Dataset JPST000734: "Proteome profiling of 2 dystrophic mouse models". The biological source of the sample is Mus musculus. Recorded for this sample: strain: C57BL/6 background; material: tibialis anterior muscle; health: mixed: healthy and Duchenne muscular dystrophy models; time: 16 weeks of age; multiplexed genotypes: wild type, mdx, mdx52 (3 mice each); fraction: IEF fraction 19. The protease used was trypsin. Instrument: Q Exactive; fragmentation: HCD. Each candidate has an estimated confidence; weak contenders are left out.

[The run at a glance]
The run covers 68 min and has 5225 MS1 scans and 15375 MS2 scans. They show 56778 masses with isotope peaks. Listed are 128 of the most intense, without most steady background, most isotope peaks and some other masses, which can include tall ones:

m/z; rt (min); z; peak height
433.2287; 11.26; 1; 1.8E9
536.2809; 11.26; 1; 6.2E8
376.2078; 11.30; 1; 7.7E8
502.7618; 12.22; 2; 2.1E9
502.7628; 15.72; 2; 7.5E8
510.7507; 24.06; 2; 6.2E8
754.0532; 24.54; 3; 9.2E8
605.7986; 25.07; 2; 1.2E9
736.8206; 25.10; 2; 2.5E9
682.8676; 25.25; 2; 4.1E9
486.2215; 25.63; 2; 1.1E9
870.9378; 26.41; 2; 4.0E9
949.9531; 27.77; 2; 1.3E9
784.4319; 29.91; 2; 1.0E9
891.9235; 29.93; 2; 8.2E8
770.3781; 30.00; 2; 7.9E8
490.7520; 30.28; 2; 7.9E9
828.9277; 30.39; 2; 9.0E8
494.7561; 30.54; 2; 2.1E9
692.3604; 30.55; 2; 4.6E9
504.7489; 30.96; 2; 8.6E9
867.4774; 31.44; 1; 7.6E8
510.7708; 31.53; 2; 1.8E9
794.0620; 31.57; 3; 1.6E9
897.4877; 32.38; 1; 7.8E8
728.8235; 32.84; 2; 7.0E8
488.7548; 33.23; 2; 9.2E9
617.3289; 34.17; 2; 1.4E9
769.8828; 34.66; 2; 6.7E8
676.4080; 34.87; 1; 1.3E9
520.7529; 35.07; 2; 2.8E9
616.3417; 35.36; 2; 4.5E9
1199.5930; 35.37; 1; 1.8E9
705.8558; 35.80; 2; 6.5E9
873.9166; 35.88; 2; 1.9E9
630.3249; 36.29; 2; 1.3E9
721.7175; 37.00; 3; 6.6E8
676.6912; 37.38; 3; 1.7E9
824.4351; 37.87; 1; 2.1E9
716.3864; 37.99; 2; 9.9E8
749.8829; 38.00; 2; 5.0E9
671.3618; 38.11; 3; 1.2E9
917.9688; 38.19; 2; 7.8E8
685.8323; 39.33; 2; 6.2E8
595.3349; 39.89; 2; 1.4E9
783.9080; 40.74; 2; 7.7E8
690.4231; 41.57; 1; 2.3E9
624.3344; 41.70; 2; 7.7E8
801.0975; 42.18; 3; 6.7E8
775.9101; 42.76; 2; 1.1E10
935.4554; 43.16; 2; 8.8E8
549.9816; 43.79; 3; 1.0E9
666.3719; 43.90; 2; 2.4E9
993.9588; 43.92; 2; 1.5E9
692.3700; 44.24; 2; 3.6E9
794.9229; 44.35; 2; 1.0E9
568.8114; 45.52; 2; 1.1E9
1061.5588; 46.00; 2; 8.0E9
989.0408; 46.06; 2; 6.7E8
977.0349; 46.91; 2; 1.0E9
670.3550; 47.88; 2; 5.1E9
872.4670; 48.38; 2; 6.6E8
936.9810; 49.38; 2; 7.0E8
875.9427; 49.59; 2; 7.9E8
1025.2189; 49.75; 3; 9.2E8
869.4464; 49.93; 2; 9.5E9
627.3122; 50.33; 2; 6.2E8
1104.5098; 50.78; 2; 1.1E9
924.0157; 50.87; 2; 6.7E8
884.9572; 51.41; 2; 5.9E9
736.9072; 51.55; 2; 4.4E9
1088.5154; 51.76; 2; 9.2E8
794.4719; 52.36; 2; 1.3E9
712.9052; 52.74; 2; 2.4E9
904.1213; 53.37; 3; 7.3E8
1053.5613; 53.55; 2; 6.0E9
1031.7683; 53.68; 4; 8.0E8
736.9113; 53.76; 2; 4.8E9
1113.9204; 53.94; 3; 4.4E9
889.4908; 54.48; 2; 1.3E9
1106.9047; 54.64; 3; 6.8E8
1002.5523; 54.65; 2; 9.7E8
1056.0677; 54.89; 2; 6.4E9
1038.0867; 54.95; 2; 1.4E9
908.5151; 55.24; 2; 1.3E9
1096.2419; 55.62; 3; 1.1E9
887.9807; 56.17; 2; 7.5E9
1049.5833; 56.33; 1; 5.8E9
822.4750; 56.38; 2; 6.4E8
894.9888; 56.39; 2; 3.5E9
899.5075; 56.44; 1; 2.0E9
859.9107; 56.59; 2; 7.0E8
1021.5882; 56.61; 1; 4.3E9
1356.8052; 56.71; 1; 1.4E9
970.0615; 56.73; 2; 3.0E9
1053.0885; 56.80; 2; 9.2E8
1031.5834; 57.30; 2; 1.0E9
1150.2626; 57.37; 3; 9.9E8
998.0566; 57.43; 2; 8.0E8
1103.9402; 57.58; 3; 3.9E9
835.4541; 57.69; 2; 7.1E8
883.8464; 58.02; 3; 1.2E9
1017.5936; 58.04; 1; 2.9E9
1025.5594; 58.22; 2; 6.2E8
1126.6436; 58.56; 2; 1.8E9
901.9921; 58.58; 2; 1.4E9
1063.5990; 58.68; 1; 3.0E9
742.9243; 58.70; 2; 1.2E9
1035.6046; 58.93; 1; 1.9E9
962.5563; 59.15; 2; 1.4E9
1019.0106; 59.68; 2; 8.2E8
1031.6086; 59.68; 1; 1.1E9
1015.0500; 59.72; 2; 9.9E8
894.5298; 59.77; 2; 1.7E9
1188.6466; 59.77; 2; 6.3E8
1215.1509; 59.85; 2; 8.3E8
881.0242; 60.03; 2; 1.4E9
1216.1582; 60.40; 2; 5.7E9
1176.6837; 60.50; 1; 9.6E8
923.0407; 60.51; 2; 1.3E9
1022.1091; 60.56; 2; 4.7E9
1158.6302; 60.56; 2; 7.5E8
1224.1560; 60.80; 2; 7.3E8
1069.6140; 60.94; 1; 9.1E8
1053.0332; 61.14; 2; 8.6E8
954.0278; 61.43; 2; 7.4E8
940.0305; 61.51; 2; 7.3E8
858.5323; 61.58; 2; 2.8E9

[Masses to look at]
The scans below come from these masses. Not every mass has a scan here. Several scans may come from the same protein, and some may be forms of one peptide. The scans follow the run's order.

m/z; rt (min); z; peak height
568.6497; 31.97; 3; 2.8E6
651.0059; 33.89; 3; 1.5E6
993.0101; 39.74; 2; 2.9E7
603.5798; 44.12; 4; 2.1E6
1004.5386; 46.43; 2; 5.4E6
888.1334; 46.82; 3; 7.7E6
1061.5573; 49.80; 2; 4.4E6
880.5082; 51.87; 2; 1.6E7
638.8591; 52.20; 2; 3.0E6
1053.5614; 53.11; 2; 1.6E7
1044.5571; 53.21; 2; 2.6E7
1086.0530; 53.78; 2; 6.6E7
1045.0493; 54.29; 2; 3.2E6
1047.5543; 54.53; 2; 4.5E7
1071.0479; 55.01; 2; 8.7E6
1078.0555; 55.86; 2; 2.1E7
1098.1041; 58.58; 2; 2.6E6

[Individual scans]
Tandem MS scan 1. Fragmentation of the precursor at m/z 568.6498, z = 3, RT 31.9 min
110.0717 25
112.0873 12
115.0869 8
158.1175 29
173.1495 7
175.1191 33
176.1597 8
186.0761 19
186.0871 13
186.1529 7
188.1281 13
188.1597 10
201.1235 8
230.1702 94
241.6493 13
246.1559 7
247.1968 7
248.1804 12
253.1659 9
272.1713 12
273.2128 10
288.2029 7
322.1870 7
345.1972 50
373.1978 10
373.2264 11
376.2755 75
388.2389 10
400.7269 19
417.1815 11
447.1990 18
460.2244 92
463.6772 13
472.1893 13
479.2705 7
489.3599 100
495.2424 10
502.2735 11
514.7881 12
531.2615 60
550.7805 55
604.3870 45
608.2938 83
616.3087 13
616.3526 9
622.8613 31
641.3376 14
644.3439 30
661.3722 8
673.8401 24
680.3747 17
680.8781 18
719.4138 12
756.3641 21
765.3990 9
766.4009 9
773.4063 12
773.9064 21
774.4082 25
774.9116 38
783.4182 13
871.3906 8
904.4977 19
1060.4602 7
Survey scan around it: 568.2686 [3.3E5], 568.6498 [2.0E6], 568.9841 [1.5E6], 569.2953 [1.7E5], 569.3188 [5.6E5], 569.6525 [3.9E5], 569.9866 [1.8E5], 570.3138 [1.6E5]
Peak assignments: [(489.3599, "y2"), (230.1702, "whole tag"), (460.2244, "b2"), (608.2938, "b9++"), (376.2755, "y1"), (531.2615, "b3"), (550.7805, "b8++"), (345.1972, "b1"), (604.3870, "y3"), (622.8613, "y9++"), (644.3439, "b4"), (904.4977, "y6"), (400.7269, "b5++"), (680.8781, "y10++ isotope"), (680.3747, "y10++"), (186.0871, "internal-GQ"), (783.4182, "b5-NH3"), (112.0873, "imm. R-NH3"), (719.4138, "y4"), (616.3526, "a4")]
Interpretation: (tmt)-DDALRGQDDLK(tmt)
Estimated confidence: 0.99
Could also be: nothing close

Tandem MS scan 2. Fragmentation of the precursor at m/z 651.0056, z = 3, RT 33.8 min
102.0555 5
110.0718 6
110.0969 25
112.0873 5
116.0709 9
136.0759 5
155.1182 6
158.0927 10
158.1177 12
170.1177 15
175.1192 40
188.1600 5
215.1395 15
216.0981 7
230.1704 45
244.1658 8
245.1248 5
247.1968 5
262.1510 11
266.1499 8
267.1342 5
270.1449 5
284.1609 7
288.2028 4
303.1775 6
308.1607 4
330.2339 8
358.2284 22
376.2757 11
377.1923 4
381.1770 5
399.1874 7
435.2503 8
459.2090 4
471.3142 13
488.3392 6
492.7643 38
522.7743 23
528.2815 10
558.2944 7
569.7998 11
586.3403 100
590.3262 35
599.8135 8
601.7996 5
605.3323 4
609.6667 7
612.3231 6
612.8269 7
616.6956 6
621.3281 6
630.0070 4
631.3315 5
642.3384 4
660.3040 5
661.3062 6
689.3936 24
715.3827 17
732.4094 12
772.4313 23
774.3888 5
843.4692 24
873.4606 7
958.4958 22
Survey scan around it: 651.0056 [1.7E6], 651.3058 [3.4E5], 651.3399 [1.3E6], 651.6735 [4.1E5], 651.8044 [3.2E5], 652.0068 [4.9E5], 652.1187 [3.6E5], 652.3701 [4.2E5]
Peak assignments: [(586.3403, "b3"), (230.1704, "whole tag"), (175.1192, "y1"), (590.3262, "y5"), (689.3936, "y6"), (358.2284, "b1"), (715.3827, "b4"), (471.3142, "b2"), (262.1510, "y2"), (158.0927, "y1-NH3"), (330.2339, "a1"), (873.4606, "y8-H2O"), (112.0873, "imm. R-NH3"), (245.1248, "y2-NH3"), (102.0555, "imm. E")]
Interpretation: (tmt)-QLDEK(succ)DAMVSQLSR selected as M+2
Estimated confidence: 0.90
Could also be: nothing close

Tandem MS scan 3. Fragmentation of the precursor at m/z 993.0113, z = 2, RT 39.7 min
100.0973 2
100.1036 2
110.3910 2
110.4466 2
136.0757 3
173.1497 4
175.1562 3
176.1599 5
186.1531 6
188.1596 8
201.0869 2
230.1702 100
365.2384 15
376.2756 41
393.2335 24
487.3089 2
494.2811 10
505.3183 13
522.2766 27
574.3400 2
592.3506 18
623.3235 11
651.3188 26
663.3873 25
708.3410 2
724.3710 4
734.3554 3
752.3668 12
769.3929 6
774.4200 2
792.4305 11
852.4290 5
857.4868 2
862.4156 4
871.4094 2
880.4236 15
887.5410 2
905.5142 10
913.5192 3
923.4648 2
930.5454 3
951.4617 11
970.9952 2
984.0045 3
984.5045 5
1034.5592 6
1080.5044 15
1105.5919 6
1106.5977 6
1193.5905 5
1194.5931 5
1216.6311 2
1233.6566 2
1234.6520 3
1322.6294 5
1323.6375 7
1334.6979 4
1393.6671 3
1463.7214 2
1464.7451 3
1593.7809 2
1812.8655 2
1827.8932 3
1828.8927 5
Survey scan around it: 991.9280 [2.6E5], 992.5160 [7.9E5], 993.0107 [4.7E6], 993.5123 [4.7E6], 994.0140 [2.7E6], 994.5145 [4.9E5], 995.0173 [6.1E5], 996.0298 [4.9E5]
Peak assignments: [(230.1702, "whole tag"), (376.2756, "y1"), (522.2766, "b2"), (651.3188, "b3"), (663.3873, "y4"), (393.2335, "b1"), (592.3506, "y3"), (365.2384, "a1"), (1080.5044, "b7"), (880.4236, "b5"), (505.3183, "y2"), (752.3668, "b4"), (951.4617, "b6"), (792.4305, "y5"), (623.3235, "a3"), (494.2811, "a2"), (905.5142, "y6"), (1323.6375, "b9 isotope"), (1106.5977, "y8 isotope"), (1105.5919, "y8"), (1034.5592, "y7"), (1194.5931, "b8 isotope"), (984.5045, "prec-NH3++"), (1322.6294, "b9"), (852.4290, "a5"), (1193.5905, "b8"), (1334.6979, "y10"), (862.4156, "b5-H2O"), (724.3710, "a4"), (734.3554, "b4-H2O"), (1393.6671, "b10"), (136.0757, "imm. Y"), (1234.6520, "y9 isotope"), (984.0045, "prec-H2O++"), (774.4200, "y5-H2O"), (1216.6311, "y9-NH3"), (1233.6566, "y9"), (487.3089, "y2-H2O"), (923.4648, "a6"), (201.0869, "internal-AE"), (574.3400, "y3-H2O")]
Interpretation: (tmt)-YEETQAELEASQ(deam)K(tmt)
Estimated confidence: 0.99
Could also be: nothing close

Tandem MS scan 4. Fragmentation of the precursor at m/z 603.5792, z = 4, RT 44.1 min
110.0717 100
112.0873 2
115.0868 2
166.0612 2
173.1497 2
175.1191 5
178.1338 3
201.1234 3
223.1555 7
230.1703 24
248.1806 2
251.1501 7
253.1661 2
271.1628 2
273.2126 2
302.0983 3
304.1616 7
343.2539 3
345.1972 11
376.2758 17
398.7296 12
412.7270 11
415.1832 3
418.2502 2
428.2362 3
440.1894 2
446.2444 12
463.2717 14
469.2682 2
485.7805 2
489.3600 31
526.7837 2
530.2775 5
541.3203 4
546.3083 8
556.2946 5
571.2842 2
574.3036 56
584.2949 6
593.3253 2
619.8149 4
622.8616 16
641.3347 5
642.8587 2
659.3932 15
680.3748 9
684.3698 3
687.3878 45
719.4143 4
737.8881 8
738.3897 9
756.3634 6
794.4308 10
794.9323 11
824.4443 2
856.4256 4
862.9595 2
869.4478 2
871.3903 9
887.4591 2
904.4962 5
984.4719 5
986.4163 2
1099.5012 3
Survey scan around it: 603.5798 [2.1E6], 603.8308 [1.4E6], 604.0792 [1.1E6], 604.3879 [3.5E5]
Compared with scan 1, the neutral mass is about 707.36 Da heavier. Recurring here: scan 1's b1, y1, y2, y4, y6, y9++ and y10++.
Peak assignments: [(110.0717, "imm. H"), (574.3036, "b3"), (687.3878, "b4"), (489.3600, "y2"), (230.1703, "whole tag"), (376.2758, "y1"), (622.8616, "y9++"), (659.3932, "a4"), (446.2444, "b2"), (794.9323, "y12++ isotope"), (412.7270, "b5++"), (345.1972, "b1"), (794.4308, "y12++"), (738.3897, "y11++ isotope"), (680.3748, "y10++"), (546.3083, "a3"), (737.8881, "y11++"), (223.1555, "internal-LH-CO"), (251.1501, "internal-LH"), (584.2949, "b8++"), (904.4962, "y6"), (556.2946, "b3-H2O"), (719.4143, "y4"), (619.8149, "b9++"), (302.0983, "internal-DDA"), (415.1832, "internal-LDDA"), (428.2362, "b2-H2O"), (526.7837, "b7++"), (887.4591, "y6-NH3"), (418.2502, "a2"), (469.2682, "b6++"), (824.4443, "b5"), (112.0873, "imm. R-NH3"), (862.9595, "y13++")]
Interpretation: (tmt)-DTQLHLDDALRGQDDLK(tmt)
Estimated confidence: 0.99
Could also be: nothing close

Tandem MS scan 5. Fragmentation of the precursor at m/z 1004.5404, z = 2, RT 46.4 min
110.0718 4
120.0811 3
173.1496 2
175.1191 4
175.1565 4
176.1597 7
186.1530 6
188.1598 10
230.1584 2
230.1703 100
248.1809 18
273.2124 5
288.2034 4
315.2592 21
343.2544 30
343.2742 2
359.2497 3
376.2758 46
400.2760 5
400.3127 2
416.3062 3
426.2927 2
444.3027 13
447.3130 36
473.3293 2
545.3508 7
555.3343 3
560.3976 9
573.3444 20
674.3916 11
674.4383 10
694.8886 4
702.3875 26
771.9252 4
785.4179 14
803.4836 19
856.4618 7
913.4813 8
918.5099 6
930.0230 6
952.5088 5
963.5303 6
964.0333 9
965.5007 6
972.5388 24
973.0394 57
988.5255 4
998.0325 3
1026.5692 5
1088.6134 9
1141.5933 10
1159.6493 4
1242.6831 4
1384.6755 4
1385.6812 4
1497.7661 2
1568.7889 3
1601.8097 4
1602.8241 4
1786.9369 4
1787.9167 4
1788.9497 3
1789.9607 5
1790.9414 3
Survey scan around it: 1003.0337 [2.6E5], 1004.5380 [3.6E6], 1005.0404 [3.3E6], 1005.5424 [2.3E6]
Peak assignments: [(230.1703, "whole tag"), (376.2758, "y1"), (447.3130, "y2"), (343.2544, "b1"), (702.3875, "b4"), (972.5388, "prec-CH4SO++"), (315.2592, "a1"), (573.3444, "b3"), (803.4836, "y5"), (444.3027, "b2"), (674.3916, "a4"), (674.4383, "y4"), (1141.5933, "b9-CH4SO"), (1088.6134, "y8"), (560.3976, "y3"), (913.4813, "b7-CH4SO"), (545.3508, "a3"), (856.4618, "b6-CH4SO"), (918.5099, "y6"), (1026.5692, "b8-CH4SO"), (1242.6831, "y10-CH4SO"), (1385.6812, "b11-CH4SO isotope"), (1159.6493, "y9"), (1384.6755, "b11-CH4SO"), (416.3062, "a2"), (359.2497, "y1-NH3"), (555.3343, "b3-H2O"), (426.2927, "b2-H2O"), (1497.7661, "b12-CH4SO")]
Interpretation: (tmt)-LTEEM(ox)AGLDENIAK(tmt)
Estimated confidence: 0.99
Could also be: nothing close

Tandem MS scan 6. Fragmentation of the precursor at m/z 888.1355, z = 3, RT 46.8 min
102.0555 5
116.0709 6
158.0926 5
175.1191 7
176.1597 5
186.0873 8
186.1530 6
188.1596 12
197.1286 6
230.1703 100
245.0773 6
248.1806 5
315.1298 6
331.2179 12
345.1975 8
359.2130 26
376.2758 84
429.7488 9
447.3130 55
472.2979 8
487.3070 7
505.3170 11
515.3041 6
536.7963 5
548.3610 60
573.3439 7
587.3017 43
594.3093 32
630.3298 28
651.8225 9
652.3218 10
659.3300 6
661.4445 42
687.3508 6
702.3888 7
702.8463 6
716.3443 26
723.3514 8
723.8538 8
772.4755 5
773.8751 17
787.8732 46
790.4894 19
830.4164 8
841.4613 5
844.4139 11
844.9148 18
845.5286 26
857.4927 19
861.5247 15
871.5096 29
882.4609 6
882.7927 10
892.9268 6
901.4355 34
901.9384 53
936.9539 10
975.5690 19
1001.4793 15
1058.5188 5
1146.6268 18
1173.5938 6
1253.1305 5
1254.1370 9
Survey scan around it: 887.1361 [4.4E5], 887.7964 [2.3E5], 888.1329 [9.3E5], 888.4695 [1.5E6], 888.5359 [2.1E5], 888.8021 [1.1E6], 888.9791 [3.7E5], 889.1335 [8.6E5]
Peak assignments: [(230.1703, "whole tag"), (376.2758, "y1"), (548.3610, "y3"), (447.3130, "y2"), (901.9384, "b13++ isotope"), (787.8732, "b11++"), (587.3017, "b8++"), (661.4445, "y4"), (901.4355, "b13++"), (716.3443, "b10++"), (359.2130, "b1"), (790.4894, "y5"), (975.5690, "y7"), (844.9148, "b12++ isotope"), (861.5247, "y6"), (1001.4793, "b15++"), (331.2179, "a1"), (844.4139, "b12++"), (882.7927, "prec-NH3+++ isotope"), (936.9539, "b14++"), (652.3218, "b9++ isotope"), (429.7488, "b5++"), (651.8225, "b9++"), (472.2979, "b2"), (186.0873, "internal-NA"), (573.3439, "b3"), (702.3888, "b4"), (315.1298, "internal-NAE"), (245.0773, "internal-ED"), (892.9268, "b13-NH3++"), (882.4609, "prec-NH3+++"), (1173.5938, "b8"), (772.4755, "y5-H2O"), (102.0555, "imm. E"), (158.0926, "internal-NA-CO"), (841.4613, "b5-NH3")]
Interpretation: (tmt)-ELTERAEDEEE(me)INAELTAK(tmt)
Estimated confidence: 0.60
Could also be: (tmt)-ELTERAEDEE(me)EINAELTAK(tmt) (confidence 0.25)
The site of the modification is ambiguous.

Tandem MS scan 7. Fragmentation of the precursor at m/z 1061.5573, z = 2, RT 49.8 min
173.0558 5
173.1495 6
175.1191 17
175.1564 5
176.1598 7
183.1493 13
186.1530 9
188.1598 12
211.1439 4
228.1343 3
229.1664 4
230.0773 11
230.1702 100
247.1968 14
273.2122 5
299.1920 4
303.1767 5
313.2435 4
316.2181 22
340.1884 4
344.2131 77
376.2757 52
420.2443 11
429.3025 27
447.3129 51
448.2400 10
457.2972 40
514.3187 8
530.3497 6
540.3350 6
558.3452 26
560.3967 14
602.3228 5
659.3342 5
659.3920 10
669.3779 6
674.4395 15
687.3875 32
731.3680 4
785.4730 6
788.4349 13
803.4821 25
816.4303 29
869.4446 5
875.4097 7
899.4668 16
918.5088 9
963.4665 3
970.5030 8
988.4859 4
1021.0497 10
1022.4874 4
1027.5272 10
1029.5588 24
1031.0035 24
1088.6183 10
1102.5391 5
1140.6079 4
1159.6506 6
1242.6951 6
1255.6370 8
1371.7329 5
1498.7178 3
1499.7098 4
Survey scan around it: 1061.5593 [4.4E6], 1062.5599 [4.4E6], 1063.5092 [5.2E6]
Compared with scan 5, this peptide measures about 114.03 Da heavier. Recurring here: that scan's y1, y2, y3, y4, y5, y6, y8 and y9. Shifted by that mass: that scan's b1 to 457.2972 (b2 here), b2 to 558.3452 (b3 here), b3 to 687.3875 (b4 here), b4 to 816.4303 (b5 here).
Peak assignments: [(230.1702, "whole tag"), (344.2131, "b1"), (376.2757, "y1"), (447.3129, "y2"), (457.2972, "b2"), (687.3875, "b4"), (816.4303, "b5"), (429.3025, "a2"), (558.3452, "b3"), (803.4821, "y5"), (1029.5588, "prec-CH4SO++"), (316.2181, "a1"), (899.4668, "b6-CH4SO"), (674.4395, "y4"), (560.3967, "y3"), (788.4349, "a5"), (1027.5272, "b8-CH4SO"), (659.3920, "a4"), (1088.6183, "y8"), (918.5088, "y6"), (1255.6370, "b10-CH4SO"), (970.5030, "b7-CH4SO"), (669.3779, "b4-H2O"), (1242.6951, "y10-CH4SO"), (785.4730, "y5-H2O"), (1159.6506, "y9"), (530.3497, "a3"), (540.3350, "b3-H2O"), (1371.7329, "y11-CH4SO"), (1140.6079, "b9-CH4SO"), (1499.7098, "b12-CH4SO isotope"), (1498.7178, "b12-CH4SO"), (963.4665, "b6"), (228.1343, "internal-NI")]
Interpretation: (tmt)-NLTEEM(ox)AGLDENIAK(tmt)
Estimated confidence: 0.99
Could also be: nothing close

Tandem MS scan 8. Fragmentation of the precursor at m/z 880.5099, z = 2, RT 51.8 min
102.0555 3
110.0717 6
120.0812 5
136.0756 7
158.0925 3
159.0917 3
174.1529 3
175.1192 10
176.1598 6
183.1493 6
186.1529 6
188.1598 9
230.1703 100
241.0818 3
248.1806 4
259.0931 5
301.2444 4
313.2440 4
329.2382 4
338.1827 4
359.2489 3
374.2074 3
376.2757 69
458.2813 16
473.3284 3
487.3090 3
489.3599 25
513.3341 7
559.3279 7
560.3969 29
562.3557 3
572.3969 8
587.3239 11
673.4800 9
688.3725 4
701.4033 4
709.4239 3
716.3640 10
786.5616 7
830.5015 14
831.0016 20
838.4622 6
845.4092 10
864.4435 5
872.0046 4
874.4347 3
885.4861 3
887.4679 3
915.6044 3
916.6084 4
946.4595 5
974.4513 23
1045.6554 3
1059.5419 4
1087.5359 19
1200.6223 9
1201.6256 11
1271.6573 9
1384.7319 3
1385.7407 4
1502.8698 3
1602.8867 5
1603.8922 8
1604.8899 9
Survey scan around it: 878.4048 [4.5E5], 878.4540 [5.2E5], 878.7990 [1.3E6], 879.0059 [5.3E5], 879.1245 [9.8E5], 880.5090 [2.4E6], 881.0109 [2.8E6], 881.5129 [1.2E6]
Peak assignments: [(230.1703, "whole tag"), (376.2757, "y1"), (560.3969, "y3"), (489.3599, "y2"), (974.4513, "b5"), (1087.5359, "b6"), (458.2813, "b1"), (587.3239, "b2"), (1201.6256, "b7 isotope"), (845.4092, "b4"), (716.3640, "b3"), (1271.6573, "b8"), (1200.6223, "b7"), (673.4800, "y4"), (786.5616, "y5"), (559.3279, "a2"), (946.4595, "a5"), (259.0931, "internal-EE"), (688.3725, "a3"), (1385.7407, "b9 isotope"), (1059.5419, "a6"), (102.0555, "imm. E"), (241.0818, "internal-EE-H2O"), (915.6044, "y6"), (359.2489, "y1-NH3"), (1384.7319, "b9")]
Interpretation: (tmt)-K(succ)EEEELIALK(tmt)
Estimated confidence: 0.90
Could also be: nothing close

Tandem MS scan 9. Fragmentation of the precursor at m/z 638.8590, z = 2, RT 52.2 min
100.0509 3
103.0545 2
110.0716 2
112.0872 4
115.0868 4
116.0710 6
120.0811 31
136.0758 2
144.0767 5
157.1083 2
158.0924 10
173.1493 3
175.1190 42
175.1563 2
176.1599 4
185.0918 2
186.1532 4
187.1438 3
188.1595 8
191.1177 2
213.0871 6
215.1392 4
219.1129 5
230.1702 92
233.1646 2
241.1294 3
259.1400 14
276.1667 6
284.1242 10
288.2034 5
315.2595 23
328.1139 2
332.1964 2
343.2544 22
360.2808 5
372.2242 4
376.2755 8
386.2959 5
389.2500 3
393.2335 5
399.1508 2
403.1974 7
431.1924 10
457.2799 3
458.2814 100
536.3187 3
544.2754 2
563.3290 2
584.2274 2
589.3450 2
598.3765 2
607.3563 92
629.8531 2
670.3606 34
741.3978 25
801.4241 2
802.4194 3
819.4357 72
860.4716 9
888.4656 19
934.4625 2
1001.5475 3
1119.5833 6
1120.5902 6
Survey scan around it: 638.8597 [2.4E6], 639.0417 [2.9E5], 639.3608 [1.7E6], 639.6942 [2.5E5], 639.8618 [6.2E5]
Peak assignments: [(458.2814, "b2"), (230.1702, "whole tag"), (607.3563, "y5"), (819.4357, "y7"), (175.1190, "y1"), (670.3606, "b4"), (120.0811, "imm. F"), (741.3978, "b5"), (315.2595, "a1"), (343.2544, "b1"), (888.4656, "b6"), (259.1400, "y2-NH3"), (284.1242, "internal-PDA"), (158.0924, "y1-NH3"), (431.1924, "internal-PDAF"), (860.4716, "a6"), (213.0871, "internal-DP"), (276.1667, "y2"), (219.1129, "internal-AF"), (112.0872, "imm. R-NH3"), (372.2242, "y3-NH3"), (215.1392, "internal-IT"), (536.3187, "y4"), (389.2500, "y3"), (187.1438, "internal-IT-CO"), (1001.5475, "b7"), (801.4241, "y7-H2O"), (185.0918, "internal-DP-CO"), (191.1177, "internal-AF-CO"), (544.2754, "internal-PDAFI"), (157.1083, "y1-H2O"), (934.4625, "y8"), (328.1139, "internal-DPD"), (399.1508, "internal-DPDA"), (332.1964, "internal-AFI"), (589.3450, "y5-H2O"), (629.8531, "prec-H2O++")]
Interpretation: (tmt)-IDPDAFITR
Estimated confidence: 0.99
Could also be: nothing close

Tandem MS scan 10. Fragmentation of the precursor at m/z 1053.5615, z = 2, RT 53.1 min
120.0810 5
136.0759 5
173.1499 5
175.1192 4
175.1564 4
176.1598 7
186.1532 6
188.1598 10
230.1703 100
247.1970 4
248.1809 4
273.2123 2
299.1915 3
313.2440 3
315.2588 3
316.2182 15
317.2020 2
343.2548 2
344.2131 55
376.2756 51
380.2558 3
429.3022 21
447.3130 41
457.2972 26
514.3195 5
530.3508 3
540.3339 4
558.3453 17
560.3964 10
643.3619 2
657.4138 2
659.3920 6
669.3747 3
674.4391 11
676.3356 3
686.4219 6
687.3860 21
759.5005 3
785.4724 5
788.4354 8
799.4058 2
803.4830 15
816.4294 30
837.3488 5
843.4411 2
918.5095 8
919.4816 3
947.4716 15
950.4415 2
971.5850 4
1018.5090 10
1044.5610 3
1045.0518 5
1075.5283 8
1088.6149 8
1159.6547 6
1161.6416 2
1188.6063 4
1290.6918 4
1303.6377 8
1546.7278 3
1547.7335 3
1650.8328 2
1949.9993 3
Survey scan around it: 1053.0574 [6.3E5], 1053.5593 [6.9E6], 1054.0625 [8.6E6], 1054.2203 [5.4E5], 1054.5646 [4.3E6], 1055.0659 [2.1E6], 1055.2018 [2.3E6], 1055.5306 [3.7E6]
Against scan 7, this peptide measures about 15.99 Da lighter. The peaks in common include that scan's y1, y2, y3, y4, y5, y6, y8 and y9. Shifted by that mass: that scan's b6 to 947.4716.
Peak assignments: [(230.1703, "whole tag"), (344.2131, "b1"), (376.2756, "y1"), (447.3130, "y2"), (816.4294, "b5"), (457.2972, "b2"), (429.3022, "a2"), (687.3860, "b4"), (558.3453, "b3"), (316.2182, "a1"), (803.4830, "y5"), (947.4716, "b6"), (674.4391, "y4"), (560.3964, "y3"), (1018.5090, "b7"), (1075.5283, "b8"), (1303.6377, "b10"), (918.5095, "y6"), (788.4354, "a5"), (1088.6149, "y8"), (659.3920, "a4"), (1159.6547, "y9"), (1045.0518, "prec-NH3++"), (785.4724, "y5-H2O"), (540.3339, "b3-H2O"), (1290.6918, "y10"), (1188.6063, "b9"), (1547.7335, "b12 isotope"), (919.4816, "a6"), (530.3508, "a3"), (1044.5610, "prec-H2O++"), (1546.7278, "b12"), (669.3747, "b4-H2O"), (657.4138, "y4-NH3"), (799.4058, "b5-NH3")]
Interpretation: (tmt)-NLTEEMAGLDENIAK(tmt)
Estimated confidence: 0.99
Could also be: nothing close

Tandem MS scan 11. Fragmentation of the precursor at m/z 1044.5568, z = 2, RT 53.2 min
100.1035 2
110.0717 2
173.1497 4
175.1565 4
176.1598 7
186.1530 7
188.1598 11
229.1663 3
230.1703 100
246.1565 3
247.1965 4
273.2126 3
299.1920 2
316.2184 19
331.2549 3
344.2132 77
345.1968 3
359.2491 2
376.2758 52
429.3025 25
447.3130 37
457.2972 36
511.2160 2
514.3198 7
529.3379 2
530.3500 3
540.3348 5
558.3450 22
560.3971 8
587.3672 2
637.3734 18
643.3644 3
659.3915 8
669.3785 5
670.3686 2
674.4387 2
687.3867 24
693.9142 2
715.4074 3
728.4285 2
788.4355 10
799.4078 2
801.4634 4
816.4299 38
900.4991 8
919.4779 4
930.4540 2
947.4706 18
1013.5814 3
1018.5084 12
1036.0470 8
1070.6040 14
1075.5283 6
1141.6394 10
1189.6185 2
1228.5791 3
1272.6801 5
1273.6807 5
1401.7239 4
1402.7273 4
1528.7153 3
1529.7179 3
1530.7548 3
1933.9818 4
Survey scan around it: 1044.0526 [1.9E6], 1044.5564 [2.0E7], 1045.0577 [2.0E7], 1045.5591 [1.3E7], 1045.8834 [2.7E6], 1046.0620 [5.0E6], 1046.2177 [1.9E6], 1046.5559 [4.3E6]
Against scan 10, the neutral mass is about 18.01 Da lighter. The peaks in common include scan 10's b5, b6, b7, b8, y1, y2, y3 and y4. Moved by the same mass: scan 10's b12 to 1528.7153, y6 to 900.4991, y8 to 1070.6040, y9 to 1141.6394, y10 to 1272.6801.
Peak assignments: [(230.1703, "whole tag"), (344.2132, "b1"), (376.2758, "y1"), (816.4299, "b5"), (447.3130, "y2"), (457.2972, "b2"), (429.3025, "a2"), (687.3867, "b4"), (558.3450, "b3"), (316.2184, "a1"), (947.4706, "b6"), (1070.6040, "y8"), (1018.5084, "b7"), (1141.6394, "y9"), (788.4355, "a5"), (659.3915, "a4"), (560.3971, "y3"), (1036.0470, "prec-NH3++"), (900.4991, "y6"), (1075.5283, "b8"), (540.3348, "b3-H2O"), (669.3785, "b4-H2O"), (1273.6807, "y10 isotope"), (1272.6801, "y10"), (1402.7273, "y11 isotope"), (919.4779, "a6"), (1401.7239, "y11"), (530.3500, "a3"), (1529.7179, "b12 isotope"), (1013.5814, "y7"), (1530.7548, "y12"), (1528.7153, "b12"), (674.4387, "y4"), (799.4078, "b5-NH3"), (359.2491, "y1-NH3")]
Interpretation: (tmt)-NLTEEMAGLD(-h2o)ENIAK(tmt)
Estimated confidence: 0.75
Could also be: (tmt)-NLTEEMAGLDE(-h2o)NIAK(tmt) (confidence 0.10)
The site of the modification is ambiguous.

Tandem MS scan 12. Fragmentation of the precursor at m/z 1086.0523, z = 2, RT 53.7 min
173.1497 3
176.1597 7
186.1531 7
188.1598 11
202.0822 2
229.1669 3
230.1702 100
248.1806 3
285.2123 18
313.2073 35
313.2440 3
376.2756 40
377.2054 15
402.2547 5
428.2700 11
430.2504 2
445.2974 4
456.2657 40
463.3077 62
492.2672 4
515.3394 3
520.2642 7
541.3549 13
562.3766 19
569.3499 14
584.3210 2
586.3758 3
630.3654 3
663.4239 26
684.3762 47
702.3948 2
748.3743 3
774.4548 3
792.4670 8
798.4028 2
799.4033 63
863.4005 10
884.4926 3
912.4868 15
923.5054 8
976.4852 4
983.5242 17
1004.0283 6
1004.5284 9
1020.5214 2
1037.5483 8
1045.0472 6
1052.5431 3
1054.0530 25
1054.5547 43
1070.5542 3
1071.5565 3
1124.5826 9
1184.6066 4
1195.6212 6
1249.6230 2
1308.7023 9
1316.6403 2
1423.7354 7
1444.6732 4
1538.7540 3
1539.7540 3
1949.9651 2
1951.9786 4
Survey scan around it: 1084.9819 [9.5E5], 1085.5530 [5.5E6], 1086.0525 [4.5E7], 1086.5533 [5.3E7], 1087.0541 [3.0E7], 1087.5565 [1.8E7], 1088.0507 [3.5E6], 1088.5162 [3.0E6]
Peak assignments: [(230.1702, "whole tag"), (799.4033, "b5-CH4SO"), (463.3077, "y2"), (684.3762, "b4-CH4SO"), (1054.5547, "prec-CH4SO++ isotope"), (376.2756, "y1"), (456.2657, "b2-CH4SO"), (663.4239, "y4"), (1054.0530, "prec-CH4SO++"), (562.3766, "y3"), (983.5242, "b7-CH4SO"), (912.4868, "b6-CH4SO"), (377.2054, "b1"), (569.3499, "b3-CH4SO"), (863.4005, "b5"), (1308.7023, "y10"), (1124.5826, "y8"), (792.4670, "y5"), (923.5054, "y6"), (1037.5483, "y7"), (1423.7354, "y11"), (520.2642, "b2"), (1195.6212, "y9"), (492.2672, "a2"), (1444.6732, "b11-CH4SO"), (1184.6066, "b9-CH4SO"), (976.4852, "b6"), (445.2974, "y2-H2O"), (1071.5565, "b8-CH4SO isotope"), (1070.5542, "b8-CH4SO"), (774.4548, "y5-H2O"), (1539.7540, "y12 isotope"), (1538.7540, "y12"), (748.3743, "b4"), (1020.5214, "y7-NH3")]
Interpretation: (tmt)-M(ox)E(me)IDDLASNMETVSK(tmt)
Estimated confidence: 0.90
Could also be: nothing close

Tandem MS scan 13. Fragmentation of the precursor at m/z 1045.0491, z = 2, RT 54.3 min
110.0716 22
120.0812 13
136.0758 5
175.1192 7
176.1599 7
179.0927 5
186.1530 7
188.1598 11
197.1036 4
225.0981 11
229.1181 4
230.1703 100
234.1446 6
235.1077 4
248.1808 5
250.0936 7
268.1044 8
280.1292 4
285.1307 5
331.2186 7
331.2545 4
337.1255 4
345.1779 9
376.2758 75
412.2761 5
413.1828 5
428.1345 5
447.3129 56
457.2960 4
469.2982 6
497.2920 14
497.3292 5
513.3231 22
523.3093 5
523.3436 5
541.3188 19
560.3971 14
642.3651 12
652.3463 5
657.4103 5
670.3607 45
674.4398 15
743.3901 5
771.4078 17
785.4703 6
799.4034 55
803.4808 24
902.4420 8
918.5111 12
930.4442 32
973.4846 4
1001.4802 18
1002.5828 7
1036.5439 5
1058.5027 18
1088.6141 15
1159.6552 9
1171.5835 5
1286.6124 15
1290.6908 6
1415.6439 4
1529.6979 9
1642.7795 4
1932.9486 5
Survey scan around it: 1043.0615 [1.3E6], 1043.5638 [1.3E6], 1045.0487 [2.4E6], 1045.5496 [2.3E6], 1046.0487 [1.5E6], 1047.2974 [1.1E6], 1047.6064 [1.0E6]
Peak assignments: [(230.1703, "whole tag"), (376.2758, "y1"), (447.3129, "y2"), (799.4034, "b5"), (670.3607, "b4"), (930.4442, "b6"), (803.4808, "y5"), (513.3231, "a3"), (541.3188, "b3"), (1001.4802, "b7"), (1058.5027, "b8"), (771.4078, "a5"), (674.4398, "y4"), (1286.6124, "b10"), (1088.6141, "y8"), (560.3971, "y3"), (642.3651, "a4"), (918.5111, "y6"), (1159.6552, "y9"), (1529.6979, "b12"), (1290.6908, "y10"), (785.4703, "y5-H2O"), (1036.5439, "prec-NH3++"), (1171.5835, "b9"), (412.2761, "a2"), (657.4103, "y4-NH3"), (523.3093, "b3-H2O"), (652.3463, "b4-H2O"), (229.1181, "internal-LD"), (973.4846, "a7"), (1642.7795, "b13"), (1415.6439, "b11")]
Interpretation: (tmt)-N(-nh3)LTEEMAGLDENIAK(tmt)
Estimated confidence: 0.45
Could also be: nothing close

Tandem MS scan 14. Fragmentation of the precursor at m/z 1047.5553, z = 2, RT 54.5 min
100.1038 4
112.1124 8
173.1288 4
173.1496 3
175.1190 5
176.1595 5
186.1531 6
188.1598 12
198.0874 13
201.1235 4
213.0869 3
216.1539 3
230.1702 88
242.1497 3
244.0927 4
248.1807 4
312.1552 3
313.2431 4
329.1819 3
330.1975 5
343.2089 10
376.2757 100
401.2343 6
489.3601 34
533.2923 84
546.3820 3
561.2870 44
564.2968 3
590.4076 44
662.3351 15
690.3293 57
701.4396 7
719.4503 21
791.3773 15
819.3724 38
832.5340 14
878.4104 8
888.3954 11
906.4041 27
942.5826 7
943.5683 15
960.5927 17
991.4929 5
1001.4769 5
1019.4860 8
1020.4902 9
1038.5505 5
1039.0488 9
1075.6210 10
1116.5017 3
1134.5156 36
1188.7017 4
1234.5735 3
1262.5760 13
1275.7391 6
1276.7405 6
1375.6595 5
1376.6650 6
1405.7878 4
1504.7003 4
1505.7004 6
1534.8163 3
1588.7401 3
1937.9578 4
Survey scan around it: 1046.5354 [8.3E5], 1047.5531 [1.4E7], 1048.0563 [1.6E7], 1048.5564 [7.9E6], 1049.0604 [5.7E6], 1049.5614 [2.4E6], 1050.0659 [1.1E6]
Peak assignments: [(376.2757, "y1"), (230.1702, "whole tag"), (533.2923, "a3"), (690.3293, "b4"), (561.2870, "b3"), (590.4076, "y3"), (819.3724, "b5"), (1134.5156, "b8"), (489.3601, "y2"), (906.4041, "b6"), (719.4503, "y4"), (960.5927, "y6"), (662.3351, "a4"), (943.5683, "y6-NH3"), (791.3773, "a5"), (832.5340, "y5"), (1262.5760, "b9"), (888.3954, "b6-H2O"), (1075.6210, "y7"), (1039.0488, "prec-NH3++"), (1020.4902, "b7 isotope"), (1019.4860, "b7"), (878.4104, "a6"), (701.4396, "y4-H2O"), (942.5826, "y6-H2O"), (1276.7405, "y9 isotope"), (1505.7004, "b11 isotope"), (1275.7391, "y9"), (1376.6650, "b10 isotope"), (1001.4769, "b7-H2O"), (1375.6595, "b10"), (991.4929, "a7"), (1038.5505, "prec-H2O++"), (1188.7017, "y8"), (244.0927, "internal-DQ"), (1504.7003, "b11"), (173.1288, "internal-SL-CO"), (201.1235, "internal-SL"), (242.1497, "internal-QL"), (1116.5017, "b8-H2O"), (1234.5735, "a9")]
Interpretation: (tmt)-N(-nh3)AYEESLDQLETLK(tmt)
Estimated confidence: 0.70
Could also be: nothing close

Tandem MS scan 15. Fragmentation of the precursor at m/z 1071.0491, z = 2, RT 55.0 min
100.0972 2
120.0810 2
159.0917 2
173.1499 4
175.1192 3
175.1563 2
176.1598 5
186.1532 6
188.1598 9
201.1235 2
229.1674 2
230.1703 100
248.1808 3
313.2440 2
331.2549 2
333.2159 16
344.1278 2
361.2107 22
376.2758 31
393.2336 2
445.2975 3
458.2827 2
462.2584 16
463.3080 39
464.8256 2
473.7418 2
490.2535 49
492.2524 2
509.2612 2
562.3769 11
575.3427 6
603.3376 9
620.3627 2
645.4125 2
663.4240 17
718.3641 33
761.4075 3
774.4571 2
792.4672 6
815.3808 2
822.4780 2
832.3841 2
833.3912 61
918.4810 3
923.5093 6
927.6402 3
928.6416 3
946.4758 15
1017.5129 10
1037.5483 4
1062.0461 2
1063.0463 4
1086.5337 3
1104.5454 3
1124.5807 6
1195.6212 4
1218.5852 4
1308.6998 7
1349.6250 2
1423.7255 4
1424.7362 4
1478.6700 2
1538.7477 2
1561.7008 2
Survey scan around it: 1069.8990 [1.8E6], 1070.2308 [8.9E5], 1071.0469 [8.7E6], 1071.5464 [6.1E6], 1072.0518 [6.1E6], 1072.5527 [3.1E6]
Against scan 12, this peptide measures about 30.01 Da lighter. Recurring here: that scan's y5, y6, y7, y8, y9, y10, y11 and y12. Moved by the same mass: that scan's b2 to 490.2535, b4 to 718.3641, b5 to 833.3912, b6 to 946.4758.
Peak assignments: [(230.1703, "whole tag"), (833.3912, "b5"), (490.2535, "b2"), (463.3080, "y2"), (718.3641, "b4"), (376.2758, "y1"), (361.2107, "b1"), (663.4240, "y4"), (333.2159, "a1"), (462.2584, "a2"), (946.4758, "b6"), (562.3769, "y3"), (1017.5129, "b7"), (603.3376, "b3"), (1308.6998, "y10"), (792.4672, "y5"), (923.5093, "y6"), (1124.5807, "y8"), (575.3427, "a3"), (1195.6212, "y9"), (1037.5483, "y7"), (1424.7362, "y11 isotope"), (1218.5852, "b9"), (1423.7255, "y11"), (445.2975, "y2-H2O"), (1086.5337, "b8-H2O"), (1104.5454, "b8"), (918.4810, "a6"), (1478.6700, "b11"), (815.3808, "b5-H2O"), (1062.0461, "prec-H2O++"), (1349.6250, "b10"), (1538.7477, "y12"), (1561.7008, "b12-H2O"), (645.4125, "y4-H2O"), (774.4571, "y5-H2O"), (201.1235, "internal-TV")]
Interpretation: (tmt)-MEIDDLASNMETVSK(tmt)
Estimated confidence: 0.99
Could also be: nothing close

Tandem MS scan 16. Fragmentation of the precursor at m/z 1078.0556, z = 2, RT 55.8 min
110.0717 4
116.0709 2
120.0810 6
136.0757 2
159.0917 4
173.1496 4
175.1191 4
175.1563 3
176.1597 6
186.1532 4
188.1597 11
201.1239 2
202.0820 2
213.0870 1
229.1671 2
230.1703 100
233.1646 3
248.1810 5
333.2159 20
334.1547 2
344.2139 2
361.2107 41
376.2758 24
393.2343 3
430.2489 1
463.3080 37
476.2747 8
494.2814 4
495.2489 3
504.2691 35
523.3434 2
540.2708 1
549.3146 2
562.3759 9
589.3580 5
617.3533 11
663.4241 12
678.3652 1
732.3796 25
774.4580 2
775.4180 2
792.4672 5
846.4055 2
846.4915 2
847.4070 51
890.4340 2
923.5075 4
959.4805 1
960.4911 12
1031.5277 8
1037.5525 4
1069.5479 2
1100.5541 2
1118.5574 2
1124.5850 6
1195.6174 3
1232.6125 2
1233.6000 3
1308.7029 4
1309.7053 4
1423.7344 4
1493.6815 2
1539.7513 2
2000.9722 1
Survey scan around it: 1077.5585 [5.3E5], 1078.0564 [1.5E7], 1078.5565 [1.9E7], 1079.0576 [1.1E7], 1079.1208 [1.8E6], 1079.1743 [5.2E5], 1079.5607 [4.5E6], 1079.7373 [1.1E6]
Compared with scan 15, this peptide measures about 14.01 Da heavier. Recurring here: scan 15's y4, y5, y6, y7, y8, y9, y10 and y11. Moved by the same mass: scan 15's b2 to 504.2691, b3 to 617.3533, b4 to 732.3796, b5 to 847.4070, b6 to 960.4911.
Peak assignments: [(230.1703, "whole tag"), (847.4070, "b5"), (361.2107, "b1"), (463.3080, "y2"), (504.2691, "b2"), (732.3796, "b4"), (376.2758, "y1"), (333.2159, "a1"), (663.4241, "y4"), (960.4911, "b6"), (617.3533, "b3"), (562.3759, "y3"), (1031.5277, "b7"), (476.2747, "a2"), (1124.5850, "y8"), (792.4672, "y5"), (589.3580, "a3"), (923.5075, "y6"), (1309.7053, "y10 isotope"), (1308.7029, "y10"), (1037.5525, "y7"), (1423.7344, "y11"), (1195.6174, "y9"), (1232.6125, "b9"), (1069.5479, "prec-NH3++"), (1118.5574, "b8"), (774.4580, "y5-H2O"), (1100.5541, "b8-H2O"), (202.0820, "internal-SN"), (201.1239, "internal-TV")]
Interpretation: (tmt)-ME(me)IDDLASNMETVSK(tmt)
Estimated confidence: 0.90
Could also be: nothing close

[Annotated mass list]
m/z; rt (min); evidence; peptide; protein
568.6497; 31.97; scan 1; (tmt)-DDALRGQDDLK(tmt); Myh4
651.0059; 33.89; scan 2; (tmt)-QLDEK(succ)DAMVSQLSR selected as M+2; Myh4
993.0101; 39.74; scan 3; (tmt)-YEETQAELEASQ(deam)K(tmt); Myh4
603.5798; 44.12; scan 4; (tmt)-DTQLHLDDALRGQDDLK(tmt); Myh4
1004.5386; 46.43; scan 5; (tmt)-LTEEM(ox)AGLDENIAK(tmt); Myh4 (or a close relative)
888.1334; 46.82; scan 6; (tmt)-ELTERAEDEEE(me)INAELTAK(tmt) (site uncertain); Myh4
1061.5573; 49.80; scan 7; (tmt)-NLTEEM(ox)AGLDENIAK(tmt); Myh4 (or a close relative)
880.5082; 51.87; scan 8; (tmt)-K(succ)EEEELIALK(tmt); Tnnt3 (or a close relative)
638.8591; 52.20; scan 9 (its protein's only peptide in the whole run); (tmt)-IDPDAFITR; Gcn1 (rests on one peptide)
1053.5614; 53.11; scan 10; (tmt)-NLTEEMAGLDENIAK(tmt); Myh4 (or a close relative)
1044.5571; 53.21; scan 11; (tmt)-NLTEEMAGLD(-h2o)ENIAK(tmt) (site uncertain); Myh4 (or a close relative)
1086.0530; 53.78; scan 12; (tmt)-M(ox)E(me)IDDLASNMETVSK(tmt); Myh4
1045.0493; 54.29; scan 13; (tmt)-N(-nh3)LTEEMAGLDENIAK(tmt) (only a guess); Myh4 (or a close relative), if the peptide is right
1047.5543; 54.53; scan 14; (tmt)-N(-nh3)AYEESLDQLETLK(tmt) (uncertain); Myh4 (or a close relative), if the peptide is right
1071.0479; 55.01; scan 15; (tmt)-MEIDDLASNMETVSK(tmt); Myh4
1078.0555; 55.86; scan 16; (tmt)-ME(me)IDDLASNMETVSK(tmt); Myh4
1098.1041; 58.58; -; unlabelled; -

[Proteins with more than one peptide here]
- Scans 1, 2, 3, 4, 5, 6, 7, 10, 11, 12, 15 and 16: 8 peptides of Myosin-4 (Myh4, Q5SX39). These scans cover residues 925-943, 981-995, 1230-1244, 1294-1307, 1464-1476 and 1656-1672 of its 1939 residues. 2 of the peptides could also come from a close relative. Scans 13 and 14 may belong here too.